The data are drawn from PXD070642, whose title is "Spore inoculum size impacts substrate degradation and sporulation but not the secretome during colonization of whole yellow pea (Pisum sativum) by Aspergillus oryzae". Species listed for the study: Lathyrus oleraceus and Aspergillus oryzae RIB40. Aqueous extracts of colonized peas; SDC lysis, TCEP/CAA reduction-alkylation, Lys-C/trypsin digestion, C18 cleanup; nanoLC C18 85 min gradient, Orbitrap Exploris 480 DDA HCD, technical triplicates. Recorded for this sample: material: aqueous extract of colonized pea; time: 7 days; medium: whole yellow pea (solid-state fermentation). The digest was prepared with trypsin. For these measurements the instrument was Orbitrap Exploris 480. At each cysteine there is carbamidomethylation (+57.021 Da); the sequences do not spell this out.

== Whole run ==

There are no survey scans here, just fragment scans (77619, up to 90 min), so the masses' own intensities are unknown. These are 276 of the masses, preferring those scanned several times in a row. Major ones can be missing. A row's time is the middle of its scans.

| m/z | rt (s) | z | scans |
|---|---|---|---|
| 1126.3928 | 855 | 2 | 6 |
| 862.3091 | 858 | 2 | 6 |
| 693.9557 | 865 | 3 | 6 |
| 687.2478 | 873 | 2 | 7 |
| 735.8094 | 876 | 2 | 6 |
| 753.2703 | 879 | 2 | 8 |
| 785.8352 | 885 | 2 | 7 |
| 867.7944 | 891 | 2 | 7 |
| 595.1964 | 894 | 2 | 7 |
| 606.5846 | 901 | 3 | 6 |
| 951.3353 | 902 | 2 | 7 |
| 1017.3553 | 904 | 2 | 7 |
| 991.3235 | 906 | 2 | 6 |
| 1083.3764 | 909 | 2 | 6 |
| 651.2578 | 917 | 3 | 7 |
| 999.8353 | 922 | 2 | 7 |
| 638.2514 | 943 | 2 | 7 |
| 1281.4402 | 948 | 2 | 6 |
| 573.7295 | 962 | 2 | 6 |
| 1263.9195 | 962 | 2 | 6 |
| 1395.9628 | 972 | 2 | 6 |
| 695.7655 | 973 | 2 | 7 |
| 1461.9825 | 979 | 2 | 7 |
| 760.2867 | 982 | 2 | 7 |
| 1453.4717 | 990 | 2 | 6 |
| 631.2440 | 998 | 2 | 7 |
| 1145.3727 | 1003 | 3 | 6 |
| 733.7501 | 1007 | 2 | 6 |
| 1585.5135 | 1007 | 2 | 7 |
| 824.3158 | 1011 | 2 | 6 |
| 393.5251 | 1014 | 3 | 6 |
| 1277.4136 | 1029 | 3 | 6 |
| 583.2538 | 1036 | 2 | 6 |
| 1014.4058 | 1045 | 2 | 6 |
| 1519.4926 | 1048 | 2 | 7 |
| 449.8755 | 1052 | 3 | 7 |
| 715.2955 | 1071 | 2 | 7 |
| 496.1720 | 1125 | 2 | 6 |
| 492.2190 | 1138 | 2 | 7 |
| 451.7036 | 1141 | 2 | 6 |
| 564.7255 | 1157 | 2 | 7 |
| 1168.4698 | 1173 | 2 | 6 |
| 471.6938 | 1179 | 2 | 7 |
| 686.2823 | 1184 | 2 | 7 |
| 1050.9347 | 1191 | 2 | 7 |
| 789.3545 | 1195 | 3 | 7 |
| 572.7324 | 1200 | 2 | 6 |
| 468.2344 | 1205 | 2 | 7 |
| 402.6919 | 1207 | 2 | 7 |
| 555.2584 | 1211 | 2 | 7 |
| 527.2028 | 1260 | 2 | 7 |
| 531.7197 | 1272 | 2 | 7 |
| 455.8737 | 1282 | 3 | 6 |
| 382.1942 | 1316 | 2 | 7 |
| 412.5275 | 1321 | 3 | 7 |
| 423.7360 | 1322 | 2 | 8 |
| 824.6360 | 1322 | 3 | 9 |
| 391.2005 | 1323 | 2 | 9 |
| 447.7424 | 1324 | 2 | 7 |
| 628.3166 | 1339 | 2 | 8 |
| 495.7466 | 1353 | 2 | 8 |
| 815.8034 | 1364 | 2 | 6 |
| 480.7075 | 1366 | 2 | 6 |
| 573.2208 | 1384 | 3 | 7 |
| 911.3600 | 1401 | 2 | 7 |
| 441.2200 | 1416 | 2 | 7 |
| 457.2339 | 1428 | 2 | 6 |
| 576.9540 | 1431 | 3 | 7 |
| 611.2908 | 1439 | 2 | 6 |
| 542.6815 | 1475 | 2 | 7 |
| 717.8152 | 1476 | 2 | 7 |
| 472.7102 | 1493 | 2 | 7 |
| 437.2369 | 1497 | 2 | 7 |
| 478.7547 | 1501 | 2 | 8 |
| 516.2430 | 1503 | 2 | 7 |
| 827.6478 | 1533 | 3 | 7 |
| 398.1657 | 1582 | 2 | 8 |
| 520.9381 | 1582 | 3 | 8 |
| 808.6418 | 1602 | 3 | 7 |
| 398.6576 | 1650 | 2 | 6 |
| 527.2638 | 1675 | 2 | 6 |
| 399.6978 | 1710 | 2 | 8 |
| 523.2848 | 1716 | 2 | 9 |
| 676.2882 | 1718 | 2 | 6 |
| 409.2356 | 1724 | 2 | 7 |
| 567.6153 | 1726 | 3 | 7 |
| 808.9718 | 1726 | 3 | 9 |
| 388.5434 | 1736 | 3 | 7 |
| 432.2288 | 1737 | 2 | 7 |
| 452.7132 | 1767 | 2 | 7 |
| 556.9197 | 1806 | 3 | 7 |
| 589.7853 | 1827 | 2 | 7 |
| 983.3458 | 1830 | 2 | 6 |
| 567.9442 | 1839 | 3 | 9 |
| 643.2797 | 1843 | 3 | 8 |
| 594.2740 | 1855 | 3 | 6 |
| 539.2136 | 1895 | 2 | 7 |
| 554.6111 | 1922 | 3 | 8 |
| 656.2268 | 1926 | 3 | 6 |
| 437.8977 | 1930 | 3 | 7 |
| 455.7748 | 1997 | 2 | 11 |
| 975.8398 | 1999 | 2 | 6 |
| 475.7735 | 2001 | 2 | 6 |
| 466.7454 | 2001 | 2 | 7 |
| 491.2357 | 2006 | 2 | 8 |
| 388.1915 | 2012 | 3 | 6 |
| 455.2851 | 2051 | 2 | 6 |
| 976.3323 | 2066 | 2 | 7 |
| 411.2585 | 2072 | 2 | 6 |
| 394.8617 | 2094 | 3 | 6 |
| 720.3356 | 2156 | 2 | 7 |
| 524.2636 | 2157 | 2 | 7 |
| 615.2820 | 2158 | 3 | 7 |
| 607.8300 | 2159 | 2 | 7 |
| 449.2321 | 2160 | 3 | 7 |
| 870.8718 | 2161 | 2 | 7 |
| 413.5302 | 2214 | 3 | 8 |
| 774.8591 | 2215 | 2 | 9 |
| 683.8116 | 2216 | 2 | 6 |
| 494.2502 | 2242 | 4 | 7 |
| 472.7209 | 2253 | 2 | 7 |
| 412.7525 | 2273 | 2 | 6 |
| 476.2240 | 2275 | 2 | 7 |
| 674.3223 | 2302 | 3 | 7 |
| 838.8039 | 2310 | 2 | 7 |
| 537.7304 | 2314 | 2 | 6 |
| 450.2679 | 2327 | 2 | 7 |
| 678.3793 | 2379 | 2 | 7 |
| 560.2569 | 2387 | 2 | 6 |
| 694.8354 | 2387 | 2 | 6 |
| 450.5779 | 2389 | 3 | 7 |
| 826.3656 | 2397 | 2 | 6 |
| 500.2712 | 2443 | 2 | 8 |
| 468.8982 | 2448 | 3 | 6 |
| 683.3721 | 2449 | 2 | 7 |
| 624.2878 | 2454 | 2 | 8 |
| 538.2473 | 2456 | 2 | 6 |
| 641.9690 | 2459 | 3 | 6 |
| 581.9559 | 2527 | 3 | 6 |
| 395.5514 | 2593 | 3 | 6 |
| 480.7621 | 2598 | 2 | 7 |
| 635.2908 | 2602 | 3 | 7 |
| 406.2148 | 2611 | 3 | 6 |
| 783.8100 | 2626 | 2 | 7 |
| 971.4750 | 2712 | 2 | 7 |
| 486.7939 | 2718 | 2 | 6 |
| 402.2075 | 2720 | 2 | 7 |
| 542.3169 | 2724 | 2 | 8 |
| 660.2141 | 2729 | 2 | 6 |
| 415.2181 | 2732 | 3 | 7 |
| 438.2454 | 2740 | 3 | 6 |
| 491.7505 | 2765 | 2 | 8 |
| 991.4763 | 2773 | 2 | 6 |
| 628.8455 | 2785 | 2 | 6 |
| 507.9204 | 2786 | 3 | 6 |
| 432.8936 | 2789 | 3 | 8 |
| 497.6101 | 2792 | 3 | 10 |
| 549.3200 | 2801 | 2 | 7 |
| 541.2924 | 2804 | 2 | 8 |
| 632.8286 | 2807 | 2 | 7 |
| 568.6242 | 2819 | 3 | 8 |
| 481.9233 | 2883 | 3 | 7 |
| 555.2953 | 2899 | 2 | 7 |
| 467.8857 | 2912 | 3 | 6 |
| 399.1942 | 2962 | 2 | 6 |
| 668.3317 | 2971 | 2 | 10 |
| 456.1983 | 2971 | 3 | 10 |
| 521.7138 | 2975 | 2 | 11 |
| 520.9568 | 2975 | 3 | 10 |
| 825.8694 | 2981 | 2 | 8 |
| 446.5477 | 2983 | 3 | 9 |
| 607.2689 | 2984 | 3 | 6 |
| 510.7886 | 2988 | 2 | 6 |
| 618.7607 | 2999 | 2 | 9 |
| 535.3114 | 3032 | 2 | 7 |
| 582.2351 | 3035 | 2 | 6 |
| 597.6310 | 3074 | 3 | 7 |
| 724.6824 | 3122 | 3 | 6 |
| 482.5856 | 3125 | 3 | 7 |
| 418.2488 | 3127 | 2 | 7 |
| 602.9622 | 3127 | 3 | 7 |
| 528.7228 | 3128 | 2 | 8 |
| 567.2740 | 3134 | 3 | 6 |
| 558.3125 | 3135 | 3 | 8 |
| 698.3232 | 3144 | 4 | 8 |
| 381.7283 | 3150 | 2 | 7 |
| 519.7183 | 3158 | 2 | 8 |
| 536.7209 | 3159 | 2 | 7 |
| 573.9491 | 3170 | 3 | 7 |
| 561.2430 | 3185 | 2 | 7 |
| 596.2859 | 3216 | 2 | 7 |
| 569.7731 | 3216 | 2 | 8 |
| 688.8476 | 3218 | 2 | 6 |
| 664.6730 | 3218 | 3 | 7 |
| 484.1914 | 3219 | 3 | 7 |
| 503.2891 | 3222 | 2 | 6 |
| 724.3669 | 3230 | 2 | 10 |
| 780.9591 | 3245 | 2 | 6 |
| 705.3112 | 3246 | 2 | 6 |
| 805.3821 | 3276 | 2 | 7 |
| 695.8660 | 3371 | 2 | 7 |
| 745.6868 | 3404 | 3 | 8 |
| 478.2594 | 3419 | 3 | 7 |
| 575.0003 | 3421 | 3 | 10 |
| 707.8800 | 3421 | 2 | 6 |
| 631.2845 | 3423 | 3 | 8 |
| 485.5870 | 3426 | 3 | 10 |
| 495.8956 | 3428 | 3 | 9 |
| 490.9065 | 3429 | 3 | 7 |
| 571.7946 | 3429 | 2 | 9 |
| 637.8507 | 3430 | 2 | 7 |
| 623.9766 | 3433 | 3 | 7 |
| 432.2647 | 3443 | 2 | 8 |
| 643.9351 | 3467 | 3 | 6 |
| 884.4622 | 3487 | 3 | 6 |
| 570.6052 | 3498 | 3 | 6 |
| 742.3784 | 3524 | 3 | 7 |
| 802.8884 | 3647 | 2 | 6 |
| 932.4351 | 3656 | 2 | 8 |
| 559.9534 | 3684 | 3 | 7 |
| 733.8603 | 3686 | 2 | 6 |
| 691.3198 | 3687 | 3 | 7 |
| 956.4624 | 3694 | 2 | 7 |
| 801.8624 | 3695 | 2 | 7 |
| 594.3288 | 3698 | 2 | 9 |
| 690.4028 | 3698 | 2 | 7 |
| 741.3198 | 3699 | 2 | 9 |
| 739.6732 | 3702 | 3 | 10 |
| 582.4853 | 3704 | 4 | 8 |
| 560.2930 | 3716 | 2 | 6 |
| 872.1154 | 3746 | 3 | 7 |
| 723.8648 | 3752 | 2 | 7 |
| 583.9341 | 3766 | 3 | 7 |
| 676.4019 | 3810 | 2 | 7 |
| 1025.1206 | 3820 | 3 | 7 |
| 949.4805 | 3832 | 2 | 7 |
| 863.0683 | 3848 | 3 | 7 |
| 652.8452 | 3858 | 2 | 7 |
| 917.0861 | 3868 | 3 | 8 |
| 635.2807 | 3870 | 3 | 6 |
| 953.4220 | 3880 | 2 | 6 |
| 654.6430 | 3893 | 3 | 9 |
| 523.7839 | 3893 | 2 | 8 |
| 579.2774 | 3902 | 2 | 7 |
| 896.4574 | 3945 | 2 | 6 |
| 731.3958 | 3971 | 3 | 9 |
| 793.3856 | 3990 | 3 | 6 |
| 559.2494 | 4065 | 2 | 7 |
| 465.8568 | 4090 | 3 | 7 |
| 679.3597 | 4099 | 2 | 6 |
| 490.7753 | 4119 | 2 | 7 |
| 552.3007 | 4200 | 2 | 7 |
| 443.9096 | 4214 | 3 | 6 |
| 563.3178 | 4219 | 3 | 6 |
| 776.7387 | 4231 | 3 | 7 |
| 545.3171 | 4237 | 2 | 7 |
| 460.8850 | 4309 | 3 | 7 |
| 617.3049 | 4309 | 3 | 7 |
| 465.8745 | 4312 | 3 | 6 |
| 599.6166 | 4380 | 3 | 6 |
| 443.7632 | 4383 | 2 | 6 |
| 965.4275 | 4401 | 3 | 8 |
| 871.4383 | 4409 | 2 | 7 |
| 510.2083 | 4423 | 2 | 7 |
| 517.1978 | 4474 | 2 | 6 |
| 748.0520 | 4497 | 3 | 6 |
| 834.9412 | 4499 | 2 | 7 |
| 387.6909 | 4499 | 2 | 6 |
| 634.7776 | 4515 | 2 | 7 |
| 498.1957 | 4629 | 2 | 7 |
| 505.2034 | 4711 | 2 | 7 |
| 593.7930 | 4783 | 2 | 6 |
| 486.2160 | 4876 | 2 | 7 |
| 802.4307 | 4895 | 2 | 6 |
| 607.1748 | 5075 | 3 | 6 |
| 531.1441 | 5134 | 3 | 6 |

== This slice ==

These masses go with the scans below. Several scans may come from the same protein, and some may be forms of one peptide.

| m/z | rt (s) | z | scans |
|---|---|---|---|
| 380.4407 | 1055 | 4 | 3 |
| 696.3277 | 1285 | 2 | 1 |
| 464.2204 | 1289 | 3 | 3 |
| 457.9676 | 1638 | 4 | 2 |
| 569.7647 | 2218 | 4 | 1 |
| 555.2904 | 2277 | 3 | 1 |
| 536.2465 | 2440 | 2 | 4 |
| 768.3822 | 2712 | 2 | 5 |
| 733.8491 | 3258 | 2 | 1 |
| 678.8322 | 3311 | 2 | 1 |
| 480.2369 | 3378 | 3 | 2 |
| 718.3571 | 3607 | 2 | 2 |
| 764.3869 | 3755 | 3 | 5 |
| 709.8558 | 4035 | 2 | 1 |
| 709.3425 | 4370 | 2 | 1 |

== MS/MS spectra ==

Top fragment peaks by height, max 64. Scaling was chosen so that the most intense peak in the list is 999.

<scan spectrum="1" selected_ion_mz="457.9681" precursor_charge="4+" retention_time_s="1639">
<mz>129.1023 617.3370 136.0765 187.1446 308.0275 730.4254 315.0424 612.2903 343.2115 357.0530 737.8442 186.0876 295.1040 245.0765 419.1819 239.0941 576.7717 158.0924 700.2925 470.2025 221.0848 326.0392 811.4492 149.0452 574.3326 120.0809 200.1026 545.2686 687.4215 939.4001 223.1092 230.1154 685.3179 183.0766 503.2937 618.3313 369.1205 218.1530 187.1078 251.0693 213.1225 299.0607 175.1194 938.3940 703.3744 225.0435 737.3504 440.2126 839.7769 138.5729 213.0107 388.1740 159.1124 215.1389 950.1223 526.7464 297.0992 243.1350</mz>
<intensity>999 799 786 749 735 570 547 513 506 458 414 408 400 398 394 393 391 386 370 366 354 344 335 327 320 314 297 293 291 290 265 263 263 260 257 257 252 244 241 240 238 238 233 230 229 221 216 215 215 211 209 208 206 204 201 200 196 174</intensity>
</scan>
First choice: AQGVSYATLTHNCHNR
Match confidence: 99%
Next best: n/a
From: Dipeptidase (AO090023000428, Q2UHJ0)
Ions assigned:
  136.08 imm. Y
  158.09 y1-NH3
  175.12 y1
  183.08 b2-NH3
  200.10 b2
  419.18 y6²⁺
  440.21 y15⁴⁺
  576.77 y9²⁺
  612.29 y10²⁺
  685.32 y11-NH3²⁺
  700.29 y5
  737.35 y12²⁺
  938.39 y7

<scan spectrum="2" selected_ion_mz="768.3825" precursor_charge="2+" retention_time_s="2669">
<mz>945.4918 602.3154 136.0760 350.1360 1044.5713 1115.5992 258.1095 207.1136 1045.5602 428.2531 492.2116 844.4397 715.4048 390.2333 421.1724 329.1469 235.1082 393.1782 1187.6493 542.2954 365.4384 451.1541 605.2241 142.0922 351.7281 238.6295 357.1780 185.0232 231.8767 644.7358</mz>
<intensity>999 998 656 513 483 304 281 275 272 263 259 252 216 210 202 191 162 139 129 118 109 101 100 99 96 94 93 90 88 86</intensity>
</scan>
First choice: YADAAVTELPDGSVK
Match confidence: 99%
Next best: n/a
From: Dipeptidase (AO090023000428, Q2UHJ0)
Ions assigned:
  136.08 imm. Y
  207.11 a2
  235.11 b2
  258.11 int(ADA)
  329.15 int(ADAA)
  350.14 b3
  357.18 int(DAAV)
  390.23 y4
  393.18 a4
  421.17 b4
  492.21 b5
  602.32 y6
  715.40 y7
  844.44 y8
  945.49 y9
  1044.57 y10
  1115.60 y11

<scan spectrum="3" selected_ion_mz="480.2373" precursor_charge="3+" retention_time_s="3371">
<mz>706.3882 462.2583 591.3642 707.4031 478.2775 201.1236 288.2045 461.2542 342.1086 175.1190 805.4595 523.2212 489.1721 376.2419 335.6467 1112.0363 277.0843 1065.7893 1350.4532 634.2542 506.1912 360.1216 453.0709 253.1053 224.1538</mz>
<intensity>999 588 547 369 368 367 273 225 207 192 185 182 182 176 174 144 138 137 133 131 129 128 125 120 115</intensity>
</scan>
First choice: QTM(ox)EQVDLW(kyn)LR
Match confidence: 90%
Next best: n/a
From: Dipeptidase (AO090023000428, Q2UHJ0)
Ions assigned:
  175.12 y1
  277.08 int(M(ox)E)
  288.20 y2
  360.12 b3-NH3
  461.25 y3-NH3
  478.28 y3
  489.17 b4-NH3
  506.19 b4
  591.36 y4
  634.25 b5
  706.39 y5
  805.46 y6

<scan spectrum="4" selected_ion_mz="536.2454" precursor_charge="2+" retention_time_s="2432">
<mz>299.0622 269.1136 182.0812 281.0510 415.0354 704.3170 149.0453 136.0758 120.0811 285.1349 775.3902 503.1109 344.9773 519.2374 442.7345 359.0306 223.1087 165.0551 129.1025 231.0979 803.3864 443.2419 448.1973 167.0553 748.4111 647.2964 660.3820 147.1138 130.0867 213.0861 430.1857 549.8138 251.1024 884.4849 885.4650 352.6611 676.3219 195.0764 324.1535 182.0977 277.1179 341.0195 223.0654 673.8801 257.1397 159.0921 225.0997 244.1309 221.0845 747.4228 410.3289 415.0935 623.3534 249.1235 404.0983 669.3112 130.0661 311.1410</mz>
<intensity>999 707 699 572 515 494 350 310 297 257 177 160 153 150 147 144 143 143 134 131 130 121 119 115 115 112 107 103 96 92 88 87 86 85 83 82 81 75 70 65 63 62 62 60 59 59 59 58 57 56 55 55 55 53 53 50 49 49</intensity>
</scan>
First choice: HFYAQGVSY
Match confidence: 99%
Next best: n/a
From: Dipeptidase (AO090023000428, Q2UHJ0)
Ions assigned:
  120.08 imm. F
  136.08 imm. Y
  182.08 y1
  244.13 int(GVS)
  251.10 y2-H2O
  257.14 a2
  269.11 y2
  285.13 b2
  324.15 b5²⁺
  352.66 b6²⁺
  430.19 b3-H2O
  448.20 b3
  519.24 b4
  647.30 b5
  676.32 a6
  704.32 b6
  775.39 a7
  803.39 b7

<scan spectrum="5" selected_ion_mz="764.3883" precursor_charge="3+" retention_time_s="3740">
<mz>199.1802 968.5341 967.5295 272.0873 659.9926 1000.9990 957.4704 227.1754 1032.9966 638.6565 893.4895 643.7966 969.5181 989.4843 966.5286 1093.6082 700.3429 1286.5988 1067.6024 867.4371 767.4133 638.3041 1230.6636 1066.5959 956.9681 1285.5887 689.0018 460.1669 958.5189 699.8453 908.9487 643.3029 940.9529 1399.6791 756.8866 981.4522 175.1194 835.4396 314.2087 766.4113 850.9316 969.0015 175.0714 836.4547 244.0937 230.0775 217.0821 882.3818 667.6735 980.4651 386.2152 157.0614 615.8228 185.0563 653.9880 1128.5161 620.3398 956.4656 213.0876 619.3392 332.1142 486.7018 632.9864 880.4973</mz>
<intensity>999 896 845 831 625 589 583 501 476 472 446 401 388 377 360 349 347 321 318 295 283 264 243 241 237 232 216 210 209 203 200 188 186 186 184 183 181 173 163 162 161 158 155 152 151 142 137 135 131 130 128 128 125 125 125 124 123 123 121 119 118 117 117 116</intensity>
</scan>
First choice: IISPM(ox)GM(ox)EGLHSIGNSLAYLR
Match confidence: 99%
Next best: n/a
From: Dipeptidase (AO090023000428, Q2UHJ0)
Ions assigned:
  175.12 y1
  199.18 a2
  227.18 b2
  314.21 b3
  643.30 b12²⁺
  659.99 y18³⁺
  689.00 y19³⁺
  699.85 b13²⁺
  756.89 y14-NH3²⁺
  835.44 y16-CH4SO²⁺
  836.45 y7
  867.44 y16²⁺
  893.49 y8
  940.95 y17²⁺
  980.47 y18-H2O²⁺
  989.48 y18²⁺
  1001.00 y19-CH4SO²⁺
  1033.00 y19²⁺
  1093.61 y10
  1230.66 y11
  1285.59 b12
  1286.60 b12 isotope
Likely interfering peptide: TDDQVSLFETTIR (2+, m/z 762.88): b2 217.08, b4 460.17, y5 619.34, y6 766.41, y8 966.53

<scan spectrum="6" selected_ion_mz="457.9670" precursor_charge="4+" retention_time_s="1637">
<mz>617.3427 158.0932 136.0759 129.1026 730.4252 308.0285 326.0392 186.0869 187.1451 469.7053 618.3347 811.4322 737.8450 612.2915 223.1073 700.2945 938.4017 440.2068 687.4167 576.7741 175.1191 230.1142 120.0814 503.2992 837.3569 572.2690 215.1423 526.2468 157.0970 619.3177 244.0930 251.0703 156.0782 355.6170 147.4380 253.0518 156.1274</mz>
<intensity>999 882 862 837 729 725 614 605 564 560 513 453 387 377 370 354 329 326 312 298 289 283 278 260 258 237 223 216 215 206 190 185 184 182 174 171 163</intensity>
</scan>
Same precursor as scan 1 and at about the same time. Recurring here: that scan's y1, y5, y7, y9²⁺, y10²⁺ and y15⁴⁺.
First choice: AQGVSYATLTHNCHNR
Match confidence: 90%
Next best: n/a
From: Dipeptidase (AO090023000428, Q2UHJ0)
Ions assigned:
  136.08 imm. Y
  158.09 y1-NH3
  175.12 y1
  440.21 y15⁴⁺
  469.71 y7²⁺
  526.25 y8²⁺
  576.77 y9²⁺
  612.29 y10²⁺
  700.29 y5
  837.36 y6
  938.40 y7

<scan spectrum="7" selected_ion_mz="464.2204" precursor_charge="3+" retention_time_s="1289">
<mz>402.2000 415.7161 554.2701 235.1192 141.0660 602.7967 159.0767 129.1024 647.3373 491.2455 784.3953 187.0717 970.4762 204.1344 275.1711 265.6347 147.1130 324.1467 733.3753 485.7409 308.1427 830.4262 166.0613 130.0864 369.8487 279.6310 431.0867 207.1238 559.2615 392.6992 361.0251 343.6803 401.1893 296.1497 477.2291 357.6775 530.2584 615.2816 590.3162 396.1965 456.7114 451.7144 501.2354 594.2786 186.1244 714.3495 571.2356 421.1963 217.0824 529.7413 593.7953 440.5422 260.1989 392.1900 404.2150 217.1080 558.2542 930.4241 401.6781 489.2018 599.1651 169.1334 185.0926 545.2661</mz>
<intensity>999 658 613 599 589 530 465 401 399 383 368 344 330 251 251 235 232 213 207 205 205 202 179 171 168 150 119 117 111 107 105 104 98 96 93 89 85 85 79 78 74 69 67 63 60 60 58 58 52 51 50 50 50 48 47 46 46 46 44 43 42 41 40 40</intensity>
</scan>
First choice: ADPHWHGVSEAGK
Match confidence: 99%
Next best: n/a
From: Dipeptidase (AO090023000428, Q2UHJ0)
Ions assigned:
  129.10 y1-H2O
  130.09 y1-NH3
  147.11 y1
  159.08 a2
  186.12 y2-H2O
  187.07 b2
  204.13 y2
  207.12 int(PH-CO)
  217.08 int(SE)
  235.12 int(PH)
  275.17 y3
  296.15 int(HW-CO)
  324.15 int(HW)
  369.85 y10³⁺
  392.70 y8²⁺
  402.20 y11³⁺
  404.22 y4
  421.20 int(PHW)
  440.54 y12³⁺
  477.23 y9-NH3²⁺
  485.74 y9²⁺
  491.25 y5
  545.27 y10-H2O²⁺
  554.27 y10²⁺
  558.25 int(PHWH)
  590.32 y6
  593.80 y11-H2O²⁺
  594.28 y11-NH3²⁺
  602.80 y11²⁺
  615.28 int(PHWHG)
  647.34 y7
  714.35 int(PHWHGV)
  784.40 y8
  970.48 y9

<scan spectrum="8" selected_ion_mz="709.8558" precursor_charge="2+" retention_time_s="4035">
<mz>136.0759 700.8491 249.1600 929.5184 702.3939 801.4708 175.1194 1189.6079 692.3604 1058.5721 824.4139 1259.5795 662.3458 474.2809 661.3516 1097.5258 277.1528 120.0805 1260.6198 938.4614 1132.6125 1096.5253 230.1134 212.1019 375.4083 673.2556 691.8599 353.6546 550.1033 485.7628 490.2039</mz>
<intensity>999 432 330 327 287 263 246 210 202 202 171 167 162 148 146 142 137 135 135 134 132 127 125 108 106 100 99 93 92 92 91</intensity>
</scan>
First choice: QTMEQVDLWLR
Match confidence: 99%
Next best: n/a
From: Dipeptidase (AO090023000428, Q2UHJ0)
Ions assigned:
  175.12 y1
  212.10 b2-H2O
  230.11 b2
  474.28 y3
  490.20 b4
  700.85 precursor-H2O²⁺
  702.39 y5
  801.47 y6
  929.52 y7
  1058.57 y8
  1189.61 y9

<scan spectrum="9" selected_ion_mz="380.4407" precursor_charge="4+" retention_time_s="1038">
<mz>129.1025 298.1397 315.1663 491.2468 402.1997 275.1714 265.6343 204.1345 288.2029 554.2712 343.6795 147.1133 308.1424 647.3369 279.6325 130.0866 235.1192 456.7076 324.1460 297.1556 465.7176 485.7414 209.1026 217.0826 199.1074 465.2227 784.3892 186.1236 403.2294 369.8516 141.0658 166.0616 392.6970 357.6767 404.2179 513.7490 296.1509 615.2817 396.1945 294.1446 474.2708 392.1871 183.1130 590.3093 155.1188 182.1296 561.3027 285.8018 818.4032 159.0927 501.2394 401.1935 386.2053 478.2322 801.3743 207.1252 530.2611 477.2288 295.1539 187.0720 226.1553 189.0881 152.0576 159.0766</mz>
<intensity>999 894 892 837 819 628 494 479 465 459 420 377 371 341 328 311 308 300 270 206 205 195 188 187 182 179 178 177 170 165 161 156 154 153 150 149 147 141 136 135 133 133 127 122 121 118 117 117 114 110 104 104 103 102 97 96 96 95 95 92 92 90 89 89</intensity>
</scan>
Against scan 7, the neutral mass is about 128.09 Da heavier. Recurring here: scan 7's y6, y7, y8, y8²⁺, y9²⁺, y10²⁺, y10³⁺ and y11³⁺. Moved by the same mass: scan 7's b2 to 315.17 (b3 here).
First choice: KADPHWHGVSEAGK
Match confidence: 99%
Next best: n/a
From: Dipeptidase (AO090023000428, Q2UHJ0)
Ions assigned:
  129.10 y1-H2O
  130.09 y1-NH3
  147.11 y1
  159.08 int(AD-CO)
  159.09 imm. W
  182.13 b2-H2O
  183.11 b2-NH3
  186.12 y2-H2O
  187.07 int(AD)
  189.09 int(SE-CO)
  204.13 y2
  207.13 int(PH-CO)
  217.08 int(SE)
  235.12 int(PH)
  275.17 y3
  296.15 int(HW-CO)
  297.16 b3-H2O
  298.14 b3-NH3
  315.17 b3
  324.15 int(HW)
  369.85 y10³⁺
  386.21 y4-H2O
  392.70 y8²⁺
  402.20 y11³⁺
  404.22 y4
  456.71 b8-NH3²⁺
  465.22 b8²⁺
  477.23 y9-NH3²⁺
  485.74 y9²⁺
  491.25 y5
  554.27 y10²⁺
  590.31 y6
  615.28 int(PHWHG)
  647.34 y7
  784.39 y8

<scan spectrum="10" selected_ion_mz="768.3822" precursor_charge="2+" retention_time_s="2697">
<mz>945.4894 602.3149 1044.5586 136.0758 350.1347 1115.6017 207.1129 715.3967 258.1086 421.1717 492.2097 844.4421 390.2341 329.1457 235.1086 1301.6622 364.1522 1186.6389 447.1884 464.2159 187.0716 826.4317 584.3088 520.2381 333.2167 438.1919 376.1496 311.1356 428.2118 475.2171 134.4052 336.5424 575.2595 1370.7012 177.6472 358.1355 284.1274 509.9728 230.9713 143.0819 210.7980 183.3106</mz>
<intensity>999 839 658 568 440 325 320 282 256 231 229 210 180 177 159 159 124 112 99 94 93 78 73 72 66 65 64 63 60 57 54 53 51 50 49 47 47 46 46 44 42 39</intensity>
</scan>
The same precursor as scan 2 and at about the same time. Recurring here: scan 2's b5, y4, y6, y7, y8, y9, y10 and y11.
First choice: YADAAVTELPDGSVK
Match confidence: 99%
Next best: n/a
From: Dipeptidase (AO090023000428, Q2UHJ0)
Ions assigned:
  136.08 imm. Y
  143.08 int(AA)
  187.07 int(AD)
  207.11 a2
  235.11 b2
  258.11 int(ADA)
  329.15 int(ADAA)
  333.22 y3
  350.13 b3
  390.23 y4
  421.17 b4
  464.22 a5
  492.21 b5
  584.31 y6-H2O
  602.31 y6
  715.40 y7
  826.43 y8-H2O
  844.44 y8
  945.49 y9
  1044.56 y10
  1115.60 y11
  1186.64 y12
  1301.66 y13

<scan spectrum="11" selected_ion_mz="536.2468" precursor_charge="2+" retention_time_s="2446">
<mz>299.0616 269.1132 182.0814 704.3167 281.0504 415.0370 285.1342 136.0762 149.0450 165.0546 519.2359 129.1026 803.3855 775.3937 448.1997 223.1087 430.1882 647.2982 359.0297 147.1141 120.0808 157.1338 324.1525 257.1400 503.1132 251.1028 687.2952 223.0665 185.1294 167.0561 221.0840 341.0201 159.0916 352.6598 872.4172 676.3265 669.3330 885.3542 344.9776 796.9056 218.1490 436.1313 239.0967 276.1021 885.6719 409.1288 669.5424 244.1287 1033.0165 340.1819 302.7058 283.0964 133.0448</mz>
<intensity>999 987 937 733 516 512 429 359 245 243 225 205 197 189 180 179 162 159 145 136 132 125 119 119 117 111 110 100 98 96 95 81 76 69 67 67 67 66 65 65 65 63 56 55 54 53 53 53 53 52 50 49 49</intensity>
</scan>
Same precursor as scan 4 and at about the same time. Recurring here: scan 4's b4, b5, b5²⁺, b6, b6²⁺, b7, y1 and y2.
First choice: HFYAQGVSY
Match confidence: 99%
Next best: n/a
From: Dipeptidase (AO090023000428, Q2UHJ0)
Ions assigned:
  120.08 imm. F
  136.08 imm. Y
  182.08 y1
  244.13 int(GVS)
  251.10 y2-H2O
  257.14 a2
  269.11 y2
  285.13 b2
  324.15 b5²⁺
  352.66 b6²⁺
  430.19 b3-H2O
  448.20 b3
  519.24 b4
  647.30 b5
  676.33 a6
  687.30 b6-NH3
  704.32 b6
  775.39 a7
  803.39 b7
  872.42 b8-H2O

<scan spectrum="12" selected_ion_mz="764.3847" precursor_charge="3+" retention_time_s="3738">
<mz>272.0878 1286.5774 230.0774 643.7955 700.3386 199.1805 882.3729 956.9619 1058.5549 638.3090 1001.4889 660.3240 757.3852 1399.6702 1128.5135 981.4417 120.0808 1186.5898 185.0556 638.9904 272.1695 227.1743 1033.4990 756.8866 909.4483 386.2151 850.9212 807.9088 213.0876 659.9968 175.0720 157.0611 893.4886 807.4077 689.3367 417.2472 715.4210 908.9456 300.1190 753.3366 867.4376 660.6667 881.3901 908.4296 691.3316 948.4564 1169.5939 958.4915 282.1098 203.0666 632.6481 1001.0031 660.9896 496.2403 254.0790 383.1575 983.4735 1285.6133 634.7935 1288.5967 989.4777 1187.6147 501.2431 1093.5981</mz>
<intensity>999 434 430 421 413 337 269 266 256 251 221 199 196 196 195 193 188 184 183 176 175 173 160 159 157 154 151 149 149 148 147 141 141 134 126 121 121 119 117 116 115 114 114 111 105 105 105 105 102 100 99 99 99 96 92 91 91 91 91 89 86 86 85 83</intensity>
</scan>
First choice: IISPM(ox)GM(ox)EGLHSIGNSLAYLR
Match confidence: 40%
Next best: other - 60%
From: Dipeptidase (AO090023000428, Q2UHJ0), if the peptide is right
Ions assigned:
  199.18 a2
  227.17 b2
  756.89 y14-NH3²⁺
  757.39 y14-NH3²⁺ isotope
  867.44 y16²⁺
  893.49 y8
  989.48 y18²⁺
  1093.60 y10
  1285.61 b12

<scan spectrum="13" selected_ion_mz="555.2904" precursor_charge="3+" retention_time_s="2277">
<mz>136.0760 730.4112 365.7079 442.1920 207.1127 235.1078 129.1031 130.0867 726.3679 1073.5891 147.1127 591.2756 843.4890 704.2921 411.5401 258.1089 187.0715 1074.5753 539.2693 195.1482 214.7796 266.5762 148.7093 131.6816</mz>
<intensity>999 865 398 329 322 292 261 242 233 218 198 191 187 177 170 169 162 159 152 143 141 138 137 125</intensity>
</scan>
Compared with scan 2, this peptide measures about 128.10 Da heavier. Recurring here: that scan's b2. Moved by the same mass: that scan's y6 to 730.41 (y7 here), y7 to 843.49 (y8 here), y9 to 1073.59 (y10 here).
First choice: YADAAVTELPDGSVKK
Match confidence: 90%
Next best: n/a
From: Dipeptidase (AO090023000428, Q2UHJ0)
Ions assigned:
  129.10 y1-H2O
  130.09 y1-NH3
  136.08 imm. Y
  147.11 y1
  187.07 int(AD)
  207.11 a2
  235.11 b2
  258.11 int(ADA)
  365.71 y7²⁺
  591.28 b6
  730.41 y7
  843.49 y8
  1073.59 y10

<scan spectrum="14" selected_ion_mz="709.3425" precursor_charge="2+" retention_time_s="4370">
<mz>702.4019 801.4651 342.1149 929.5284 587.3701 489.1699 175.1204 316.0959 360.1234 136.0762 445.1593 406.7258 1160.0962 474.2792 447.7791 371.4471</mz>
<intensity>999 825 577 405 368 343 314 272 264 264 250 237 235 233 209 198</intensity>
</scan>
Compared with scan 8, the neutral mass is about 1.03 Da lighter. The peaks in common include scan 8's y1, y3, y5, y6 and y7. Shifted by that mass: scan 8's b4 to 489.17.
First choice: (pyro)-QTM(ox)EQVDLWLR
Match confidence: 99%
Next best: n/a
From: Dipeptidase (AO090023000428, Q2UHJ0)
Ions assigned:
  175.12 y1
  342.11 b3-H2O
  360.12 b3
  474.28 y3
  489.17 b4
  587.37 y4
  702.40 y5
  801.47 y6
  929.53 y7

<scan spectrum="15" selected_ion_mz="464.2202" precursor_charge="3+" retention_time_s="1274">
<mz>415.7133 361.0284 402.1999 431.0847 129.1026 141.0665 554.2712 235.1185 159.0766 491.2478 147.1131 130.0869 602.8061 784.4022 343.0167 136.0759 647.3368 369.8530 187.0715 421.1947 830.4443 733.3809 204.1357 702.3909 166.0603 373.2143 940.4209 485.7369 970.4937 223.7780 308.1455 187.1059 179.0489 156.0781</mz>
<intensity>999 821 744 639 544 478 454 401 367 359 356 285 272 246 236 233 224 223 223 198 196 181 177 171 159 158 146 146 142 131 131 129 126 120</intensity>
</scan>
Same precursor as scan 7 and at about the same time. The peaks in common include that scan's y2, y5, y7, y8, y9²⁺, y10²⁺, y10³⁺ and y11³⁺.
First choice: ADPHWHGVSEAGK
Match confidence: 99%
Next best: n/a
From: Dipeptidase (AO090023000428, Q2UHJ0)
Ions assigned:
  129.10 y1-H2O
  130.09 y1-NH3
  147.11 y1
  159.08 a2
  187.07 b2
  187.11 y2-NH3
  204.14 y2
  369.85 y10³⁺
  402.20 y11³⁺
  485.74 y9²⁺
  491.25 y5
  554.27 y10²⁺
  647.34 y7
  784.40 y8

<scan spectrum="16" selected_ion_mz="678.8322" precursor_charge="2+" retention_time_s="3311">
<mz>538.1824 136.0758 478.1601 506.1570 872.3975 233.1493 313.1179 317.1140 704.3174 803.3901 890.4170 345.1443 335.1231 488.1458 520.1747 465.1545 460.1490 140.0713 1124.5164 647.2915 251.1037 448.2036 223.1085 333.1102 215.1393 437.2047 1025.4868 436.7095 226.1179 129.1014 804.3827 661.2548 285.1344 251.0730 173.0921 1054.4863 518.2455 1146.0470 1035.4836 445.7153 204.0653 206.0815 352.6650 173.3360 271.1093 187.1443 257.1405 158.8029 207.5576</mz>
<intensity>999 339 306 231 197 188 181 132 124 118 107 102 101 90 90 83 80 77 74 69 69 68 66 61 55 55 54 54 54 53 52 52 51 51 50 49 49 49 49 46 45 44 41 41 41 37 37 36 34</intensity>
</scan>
Relative to scan 11, the neutral mass is about 285.17 Da heavier. Recurring here: scan 11's b2, b3, b5, b6, b6²⁺ and b7.
First choice: HFYAQGVSYATL
Match confidence: 99%
Next best: n/a
From: Dipeptidase (AO090023000428, Q2UHJ0)
Ions assigned:
  136.08 imm. Y
  215.14 y2-H2O
  233.15 y2
  257.14 a2
  285.13 b2
  352.67 b6²⁺
  436.71 b8-H2O²⁺
  437.20 b8-NH3²⁺
  445.72 b8²⁺
  448.20 b3
  518.25 b9-H2O²⁺
  647.29 b5
  704.32 b6
  803.39 b7
  872.40 b8-H2O
  890.42 b8
  1035.48 b9-H2O
  1124.52 b10

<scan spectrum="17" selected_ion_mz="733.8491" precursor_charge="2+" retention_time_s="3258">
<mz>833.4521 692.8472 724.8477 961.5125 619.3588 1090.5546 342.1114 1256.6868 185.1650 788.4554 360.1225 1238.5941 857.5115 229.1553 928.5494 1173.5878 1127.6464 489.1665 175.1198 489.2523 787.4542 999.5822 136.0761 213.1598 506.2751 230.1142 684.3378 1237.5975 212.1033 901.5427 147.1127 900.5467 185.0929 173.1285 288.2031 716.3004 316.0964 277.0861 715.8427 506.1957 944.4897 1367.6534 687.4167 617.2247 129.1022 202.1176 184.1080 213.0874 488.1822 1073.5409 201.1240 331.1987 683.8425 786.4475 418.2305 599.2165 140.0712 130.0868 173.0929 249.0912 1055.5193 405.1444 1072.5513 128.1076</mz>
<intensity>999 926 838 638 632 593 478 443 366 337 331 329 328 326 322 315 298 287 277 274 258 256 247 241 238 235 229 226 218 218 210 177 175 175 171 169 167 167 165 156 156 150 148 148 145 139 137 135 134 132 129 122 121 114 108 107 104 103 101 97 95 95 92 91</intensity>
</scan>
Against scan 3, the neutral mass is about 27.99 Da heavier. Shared peaks include scan 3's b4, y1 and y2. Moved by the same mass: scan 3's y3 to 506.28, y4 to 619.36, y6 to 833.45.
First choice: QTM(ox)EQVDLW(diox)LR
Match confidence: 90%
Next best: n/a
From: Dipeptidase (AO090023000428, Q2UHJ0)
Ions assigned:
  175.12 y1
  202.12 a2
  212.10 b2-H2O
  213.09 b2-NH3
  230.11 b2
  249.09 int(TM(ox))
  277.09 int(M(ox)E)
  288.20 y2
  360.12 b3-NH3
  405.14 int(M(ox)EQ)
  488.18 b4-H2O
  489.17 b4-NH3
  489.25 y3-NH3
  506.20 b4
  506.28 y3
  617.22 b5-NH3
  619.36 y4
  716.30 b6-NH3
  724.85 precursor-H2O²⁺
  833.45 y6
  944.49 y7-NH3
  961.51 y7
  1072.55 y8-H2O
  1073.54 y8-NH3
  1090.55 y8
  1173.59 y9-CH4SO
  1237.60 y9
  1238.59 y9 isotope

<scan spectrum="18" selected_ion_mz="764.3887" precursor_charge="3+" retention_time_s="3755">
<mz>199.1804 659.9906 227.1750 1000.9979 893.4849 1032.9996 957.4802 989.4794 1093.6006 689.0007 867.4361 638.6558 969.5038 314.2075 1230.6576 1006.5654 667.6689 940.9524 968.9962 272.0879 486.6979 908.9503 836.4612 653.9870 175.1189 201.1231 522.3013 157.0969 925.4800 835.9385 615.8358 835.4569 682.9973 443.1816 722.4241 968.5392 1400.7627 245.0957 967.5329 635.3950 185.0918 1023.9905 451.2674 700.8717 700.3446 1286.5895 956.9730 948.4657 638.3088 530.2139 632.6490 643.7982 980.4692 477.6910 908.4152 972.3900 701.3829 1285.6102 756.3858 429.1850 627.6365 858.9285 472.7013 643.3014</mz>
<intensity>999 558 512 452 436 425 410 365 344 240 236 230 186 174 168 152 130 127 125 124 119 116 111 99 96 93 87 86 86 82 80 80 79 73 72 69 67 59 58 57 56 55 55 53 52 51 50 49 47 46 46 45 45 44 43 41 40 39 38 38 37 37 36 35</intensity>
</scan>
The same precursor as scan 5 and at about the same time. Recurring here: scan 5's y10, y11, y16²⁺, y17²⁺, y18²⁺, y18³⁺, y19²⁺ and y19³⁺.
First choice: IISPM(ox)GM(ox)EGLHSIGNSLAYLR
Match confidence: 99%
Next best: n/a
From: Dipeptidase (AO090023000428, Q2UHJ0)
Ions assigned:
  157.10 int(SP-CO)
  175.12 y1
  185.09 int(SP)
  199.18 a2
  201.12 int(IS)
  227.18 b2
  245.10 int(PM(ox))
  314.21 b3
  451.27 y3
  522.30 y4
  615.84 y11²⁺
  635.40 y5
  643.30 b12²⁺
  643.80 b12²⁺ isotope
  659.99 y18³⁺
  689.00 y19³⁺
  722.42 y6
  836.46 y7
  858.93 y16-NH3²⁺
  867.44 y16²⁺
  893.48 y8
  908.95 y17-CH4SO²⁺
  940.95 y17²⁺
  957.48 y18-CH4SO²⁺
  980.47 y18-H2O²⁺
  989.48 y18²⁺
  1001.00 y19-CH4SO²⁺
  1006.57 y9
  1023.99 y19-H2O²⁺
  1033.00 y19²⁺
  1093.60 y10
  1230.66 y11
  1400.76 y13

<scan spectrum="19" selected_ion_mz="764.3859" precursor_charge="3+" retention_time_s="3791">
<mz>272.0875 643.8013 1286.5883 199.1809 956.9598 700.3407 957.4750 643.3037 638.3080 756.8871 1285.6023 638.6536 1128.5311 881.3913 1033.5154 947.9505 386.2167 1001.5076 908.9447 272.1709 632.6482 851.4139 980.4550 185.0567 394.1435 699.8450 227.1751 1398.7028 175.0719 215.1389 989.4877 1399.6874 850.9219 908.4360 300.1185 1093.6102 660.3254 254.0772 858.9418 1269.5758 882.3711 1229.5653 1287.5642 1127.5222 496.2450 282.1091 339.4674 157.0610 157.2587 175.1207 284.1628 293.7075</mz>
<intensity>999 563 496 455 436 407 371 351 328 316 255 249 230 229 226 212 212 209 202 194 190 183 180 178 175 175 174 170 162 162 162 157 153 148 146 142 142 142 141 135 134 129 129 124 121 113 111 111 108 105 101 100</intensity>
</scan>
First choice: IISPM(diox)GMEGLHSIGNSLAYLR
Match confidence: 15%
Next best: IISPMGM(diox)EGLHSIGNSLAYLR - 15%; other - 70%
From: Dipeptidase (AO090023000428, Q2UHJ0), if the peptide is right
Ions assigned (best match):
  175.12 y1
  199.18 a2
  227.18 b2
  643.30 b12²⁺
  699.85 b13²⁺
  850.92 y16-NH3²⁺
  989.49 y18²⁺
  1093.61 y10
  1285.60 b12
  1398.70 b13

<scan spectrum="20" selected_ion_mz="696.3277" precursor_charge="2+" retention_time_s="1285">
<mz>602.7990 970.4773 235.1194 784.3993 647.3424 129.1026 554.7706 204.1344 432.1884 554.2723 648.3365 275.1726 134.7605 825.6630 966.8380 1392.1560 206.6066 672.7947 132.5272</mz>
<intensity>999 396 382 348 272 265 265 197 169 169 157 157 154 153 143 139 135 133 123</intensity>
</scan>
First choice: ADPHWHGVSEAGK as its M+1 isotope
Match confidence: 99%
Next best: n/a
From: Dipeptidase (AO090023000428, Q2UHJ0)
Ions assigned:
  129.10 y1-H2O
  204.13 y2
  235.12 int(PH)
  275.17 y3
  554.27 y10²⁺
  554.77 y10²⁺ isotope
  602.80 y11²⁺
  647.34 y7
  784.40 y8
  970.48 y9

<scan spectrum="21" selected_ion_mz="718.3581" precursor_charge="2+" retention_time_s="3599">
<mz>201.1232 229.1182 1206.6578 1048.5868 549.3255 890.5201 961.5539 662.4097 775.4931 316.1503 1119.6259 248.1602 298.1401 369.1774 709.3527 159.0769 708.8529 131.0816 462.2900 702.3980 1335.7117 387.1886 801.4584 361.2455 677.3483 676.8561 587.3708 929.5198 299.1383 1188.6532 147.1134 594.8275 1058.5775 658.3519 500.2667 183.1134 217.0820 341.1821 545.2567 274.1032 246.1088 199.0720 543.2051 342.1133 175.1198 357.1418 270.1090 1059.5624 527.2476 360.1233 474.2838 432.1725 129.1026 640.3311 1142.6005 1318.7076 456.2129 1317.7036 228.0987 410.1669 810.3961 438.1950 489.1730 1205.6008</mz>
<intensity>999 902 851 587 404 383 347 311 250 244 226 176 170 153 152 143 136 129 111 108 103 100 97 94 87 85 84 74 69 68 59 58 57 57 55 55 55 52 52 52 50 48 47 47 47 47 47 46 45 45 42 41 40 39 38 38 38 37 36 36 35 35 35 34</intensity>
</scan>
First choice: QTM(ox)EQVDLWLR as its M+1 isotope
Match confidence: 90%
Next best: n/a
From: Dipeptidase (AO090023000428, Q2UHJ0)
Ions assigned:
  175.12 y1
  360.12 b3-NH3
  474.28 y3
  489.17 b4-NH3
  587.37 y4
  702.40 y5
  708.85 precursor-H2O²⁺
  709.35 precursor-NH3²⁺
  801.46 y6
  929.52 y7
  1058.58 y8
  1205.60 y9

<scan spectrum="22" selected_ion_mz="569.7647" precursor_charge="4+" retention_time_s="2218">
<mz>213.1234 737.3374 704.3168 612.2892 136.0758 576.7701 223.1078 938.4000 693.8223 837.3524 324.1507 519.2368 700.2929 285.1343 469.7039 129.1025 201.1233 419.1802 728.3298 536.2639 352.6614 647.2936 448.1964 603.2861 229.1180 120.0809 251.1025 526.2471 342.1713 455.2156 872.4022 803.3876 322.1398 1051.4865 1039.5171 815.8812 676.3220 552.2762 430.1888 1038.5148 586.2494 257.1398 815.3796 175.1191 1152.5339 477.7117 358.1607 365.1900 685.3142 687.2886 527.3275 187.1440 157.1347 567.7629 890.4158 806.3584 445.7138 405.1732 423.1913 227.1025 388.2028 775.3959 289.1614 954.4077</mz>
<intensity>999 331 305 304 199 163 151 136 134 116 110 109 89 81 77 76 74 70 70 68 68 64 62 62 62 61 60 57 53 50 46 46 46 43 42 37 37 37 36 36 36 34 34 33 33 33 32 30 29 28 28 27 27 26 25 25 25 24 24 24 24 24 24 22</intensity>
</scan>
Compared with scan 1, this peptide measures about 447.19 Da heavier. Recurring here: scan 1's y1, y5, y6²⁺, y7, y9²⁺, y10²⁺ and y12²⁺. Shifted by that mass: that scan's b2 to 647.29 (b5 here).
First choice: HFYAQGVSYATLTHNCHNR
Match confidence: 99%
Next best: n/a
From: Dipeptidase (AO090023000428, Q2UHJ0)
Ions assigned:
  120.08 imm. F
  136.08 imm. Y
  175.12 y1
  223.11 int(SY-CO)
  251.10 int(SY)
  257.14 a2
  285.13 b2
  289.16 y2
  322.14 int(SYA)
  324.15 b5²⁺
  352.66 b6²⁺
  419.18 y6²⁺
  430.19 b3-H2O
  445.71 b8²⁺
  448.20 b3
  469.70 y7²⁺
  519.24 b4
  526.25 y8²⁺
  567.76 y9-H2O²⁺
  576.77 y9²⁺
  586.25 y4
  603.29 y10-H2O²⁺
  612.29 y10²⁺
  647.29 b5
  676.32 a6
  685.31 y11-NH3²⁺
  687.29 b6-NH3
  693.82 y11²⁺
  700.29 y5
  704.32 b6
  728.33 y12-H2O²⁺
  737.34 y12²⁺
  803.39 b7
  815.38 y14²⁺
  815.88 y14²⁺ isotope
  837.35 y6
  872.40 b8-H2O
  890.42 b8
  938.40 y7
  1051.49 y8
  1152.53 y9

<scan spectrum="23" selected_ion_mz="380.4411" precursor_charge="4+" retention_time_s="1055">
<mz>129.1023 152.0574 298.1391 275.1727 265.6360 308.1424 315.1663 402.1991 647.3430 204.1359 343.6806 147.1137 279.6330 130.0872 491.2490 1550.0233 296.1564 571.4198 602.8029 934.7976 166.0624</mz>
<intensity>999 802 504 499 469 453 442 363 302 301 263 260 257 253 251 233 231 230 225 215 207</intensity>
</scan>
The same precursor as scan 9 and at about the same time. The peaks in common include scan 9's b3, y1, y2, y3, y5, y7 and y11³⁺.
First choice: KADPHWHGVSEAGK
Match confidence: 90%
Next best: n/a
From: Dipeptidase (AO090023000428, Q2UHJ0)
Ions assigned:
  129.10 y1-H2O
  130.09 y1-NH3
  147.11 y1
  204.14 y2
  275.17 y3
  298.14 b3-NH3
  315.17 b3
  402.20 y11³⁺
  491.25 y5
  602.80 y11²⁺
  647.34 y7

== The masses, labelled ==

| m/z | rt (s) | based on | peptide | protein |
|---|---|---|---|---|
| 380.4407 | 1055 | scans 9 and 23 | KADPHWHGVSEAGK | Dipeptidase (Q2UHJ0) |
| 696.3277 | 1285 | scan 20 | ADPHWHGVSEAGK as its M+1 isotope | Dipeptidase (Q2UHJ0) |
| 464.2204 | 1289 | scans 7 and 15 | ADPHWHGVSEAGK | Dipeptidase (Q2UHJ0) |
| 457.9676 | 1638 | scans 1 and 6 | AQGVSYATLTHNCHNR | Dipeptidase (Q2UHJ0) |
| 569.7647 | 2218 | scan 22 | HFYAQGVSYATLTHNCHNR | Dipeptidase (Q2UHJ0) |
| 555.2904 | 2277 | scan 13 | YADAAVTELPDGSVKK | Dipeptidase (Q2UHJ0) |
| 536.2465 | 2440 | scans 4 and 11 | HFYAQGVSY | Dipeptidase (Q2UHJ0) |
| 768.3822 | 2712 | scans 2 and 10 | YADAAVTELPDGSVK | Dipeptidase (Q2UHJ0) |
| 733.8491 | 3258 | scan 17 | QTM(ox)EQVDLW(diox)LR | Dipeptidase (Q2UHJ0) |
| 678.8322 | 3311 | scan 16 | HFYAQGVSYATL | Dipeptidase (Q2UHJ0) |
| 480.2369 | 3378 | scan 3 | QTM(ox)EQVDLW(kyn)LR | Dipeptidase (Q2UHJ0) |
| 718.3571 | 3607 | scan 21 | QTM(ox)EQVDLWLR as its M+1 isotope | Dipeptidase (Q2UHJ0) |
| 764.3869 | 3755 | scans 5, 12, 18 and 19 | IISPM(ox)GM(ox)EGLHSIGNSLAYLR | Dipeptidase (Q2UHJ0) |
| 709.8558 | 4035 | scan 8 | QTMEQVDLWLR | Dipeptidase (Q2UHJ0) |
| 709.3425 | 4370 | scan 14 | (pyro)-QTM(ox)EQVDLWLR | Dipeptidase (Q2UHJ0) |

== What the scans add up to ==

- Scans 1, 2, 3, 4, 5, 6, 7, 8, 9, 10, 11, 13, 14, 15, 16, 17, 18, 20, 21, 22 and 23: 10 peptides of Dipeptidase (AO090023000428, Q2UHJ0). These scans cover residues 81-91 and 118-186 of its 384 residues. Scans 12 and 19 may belong here too.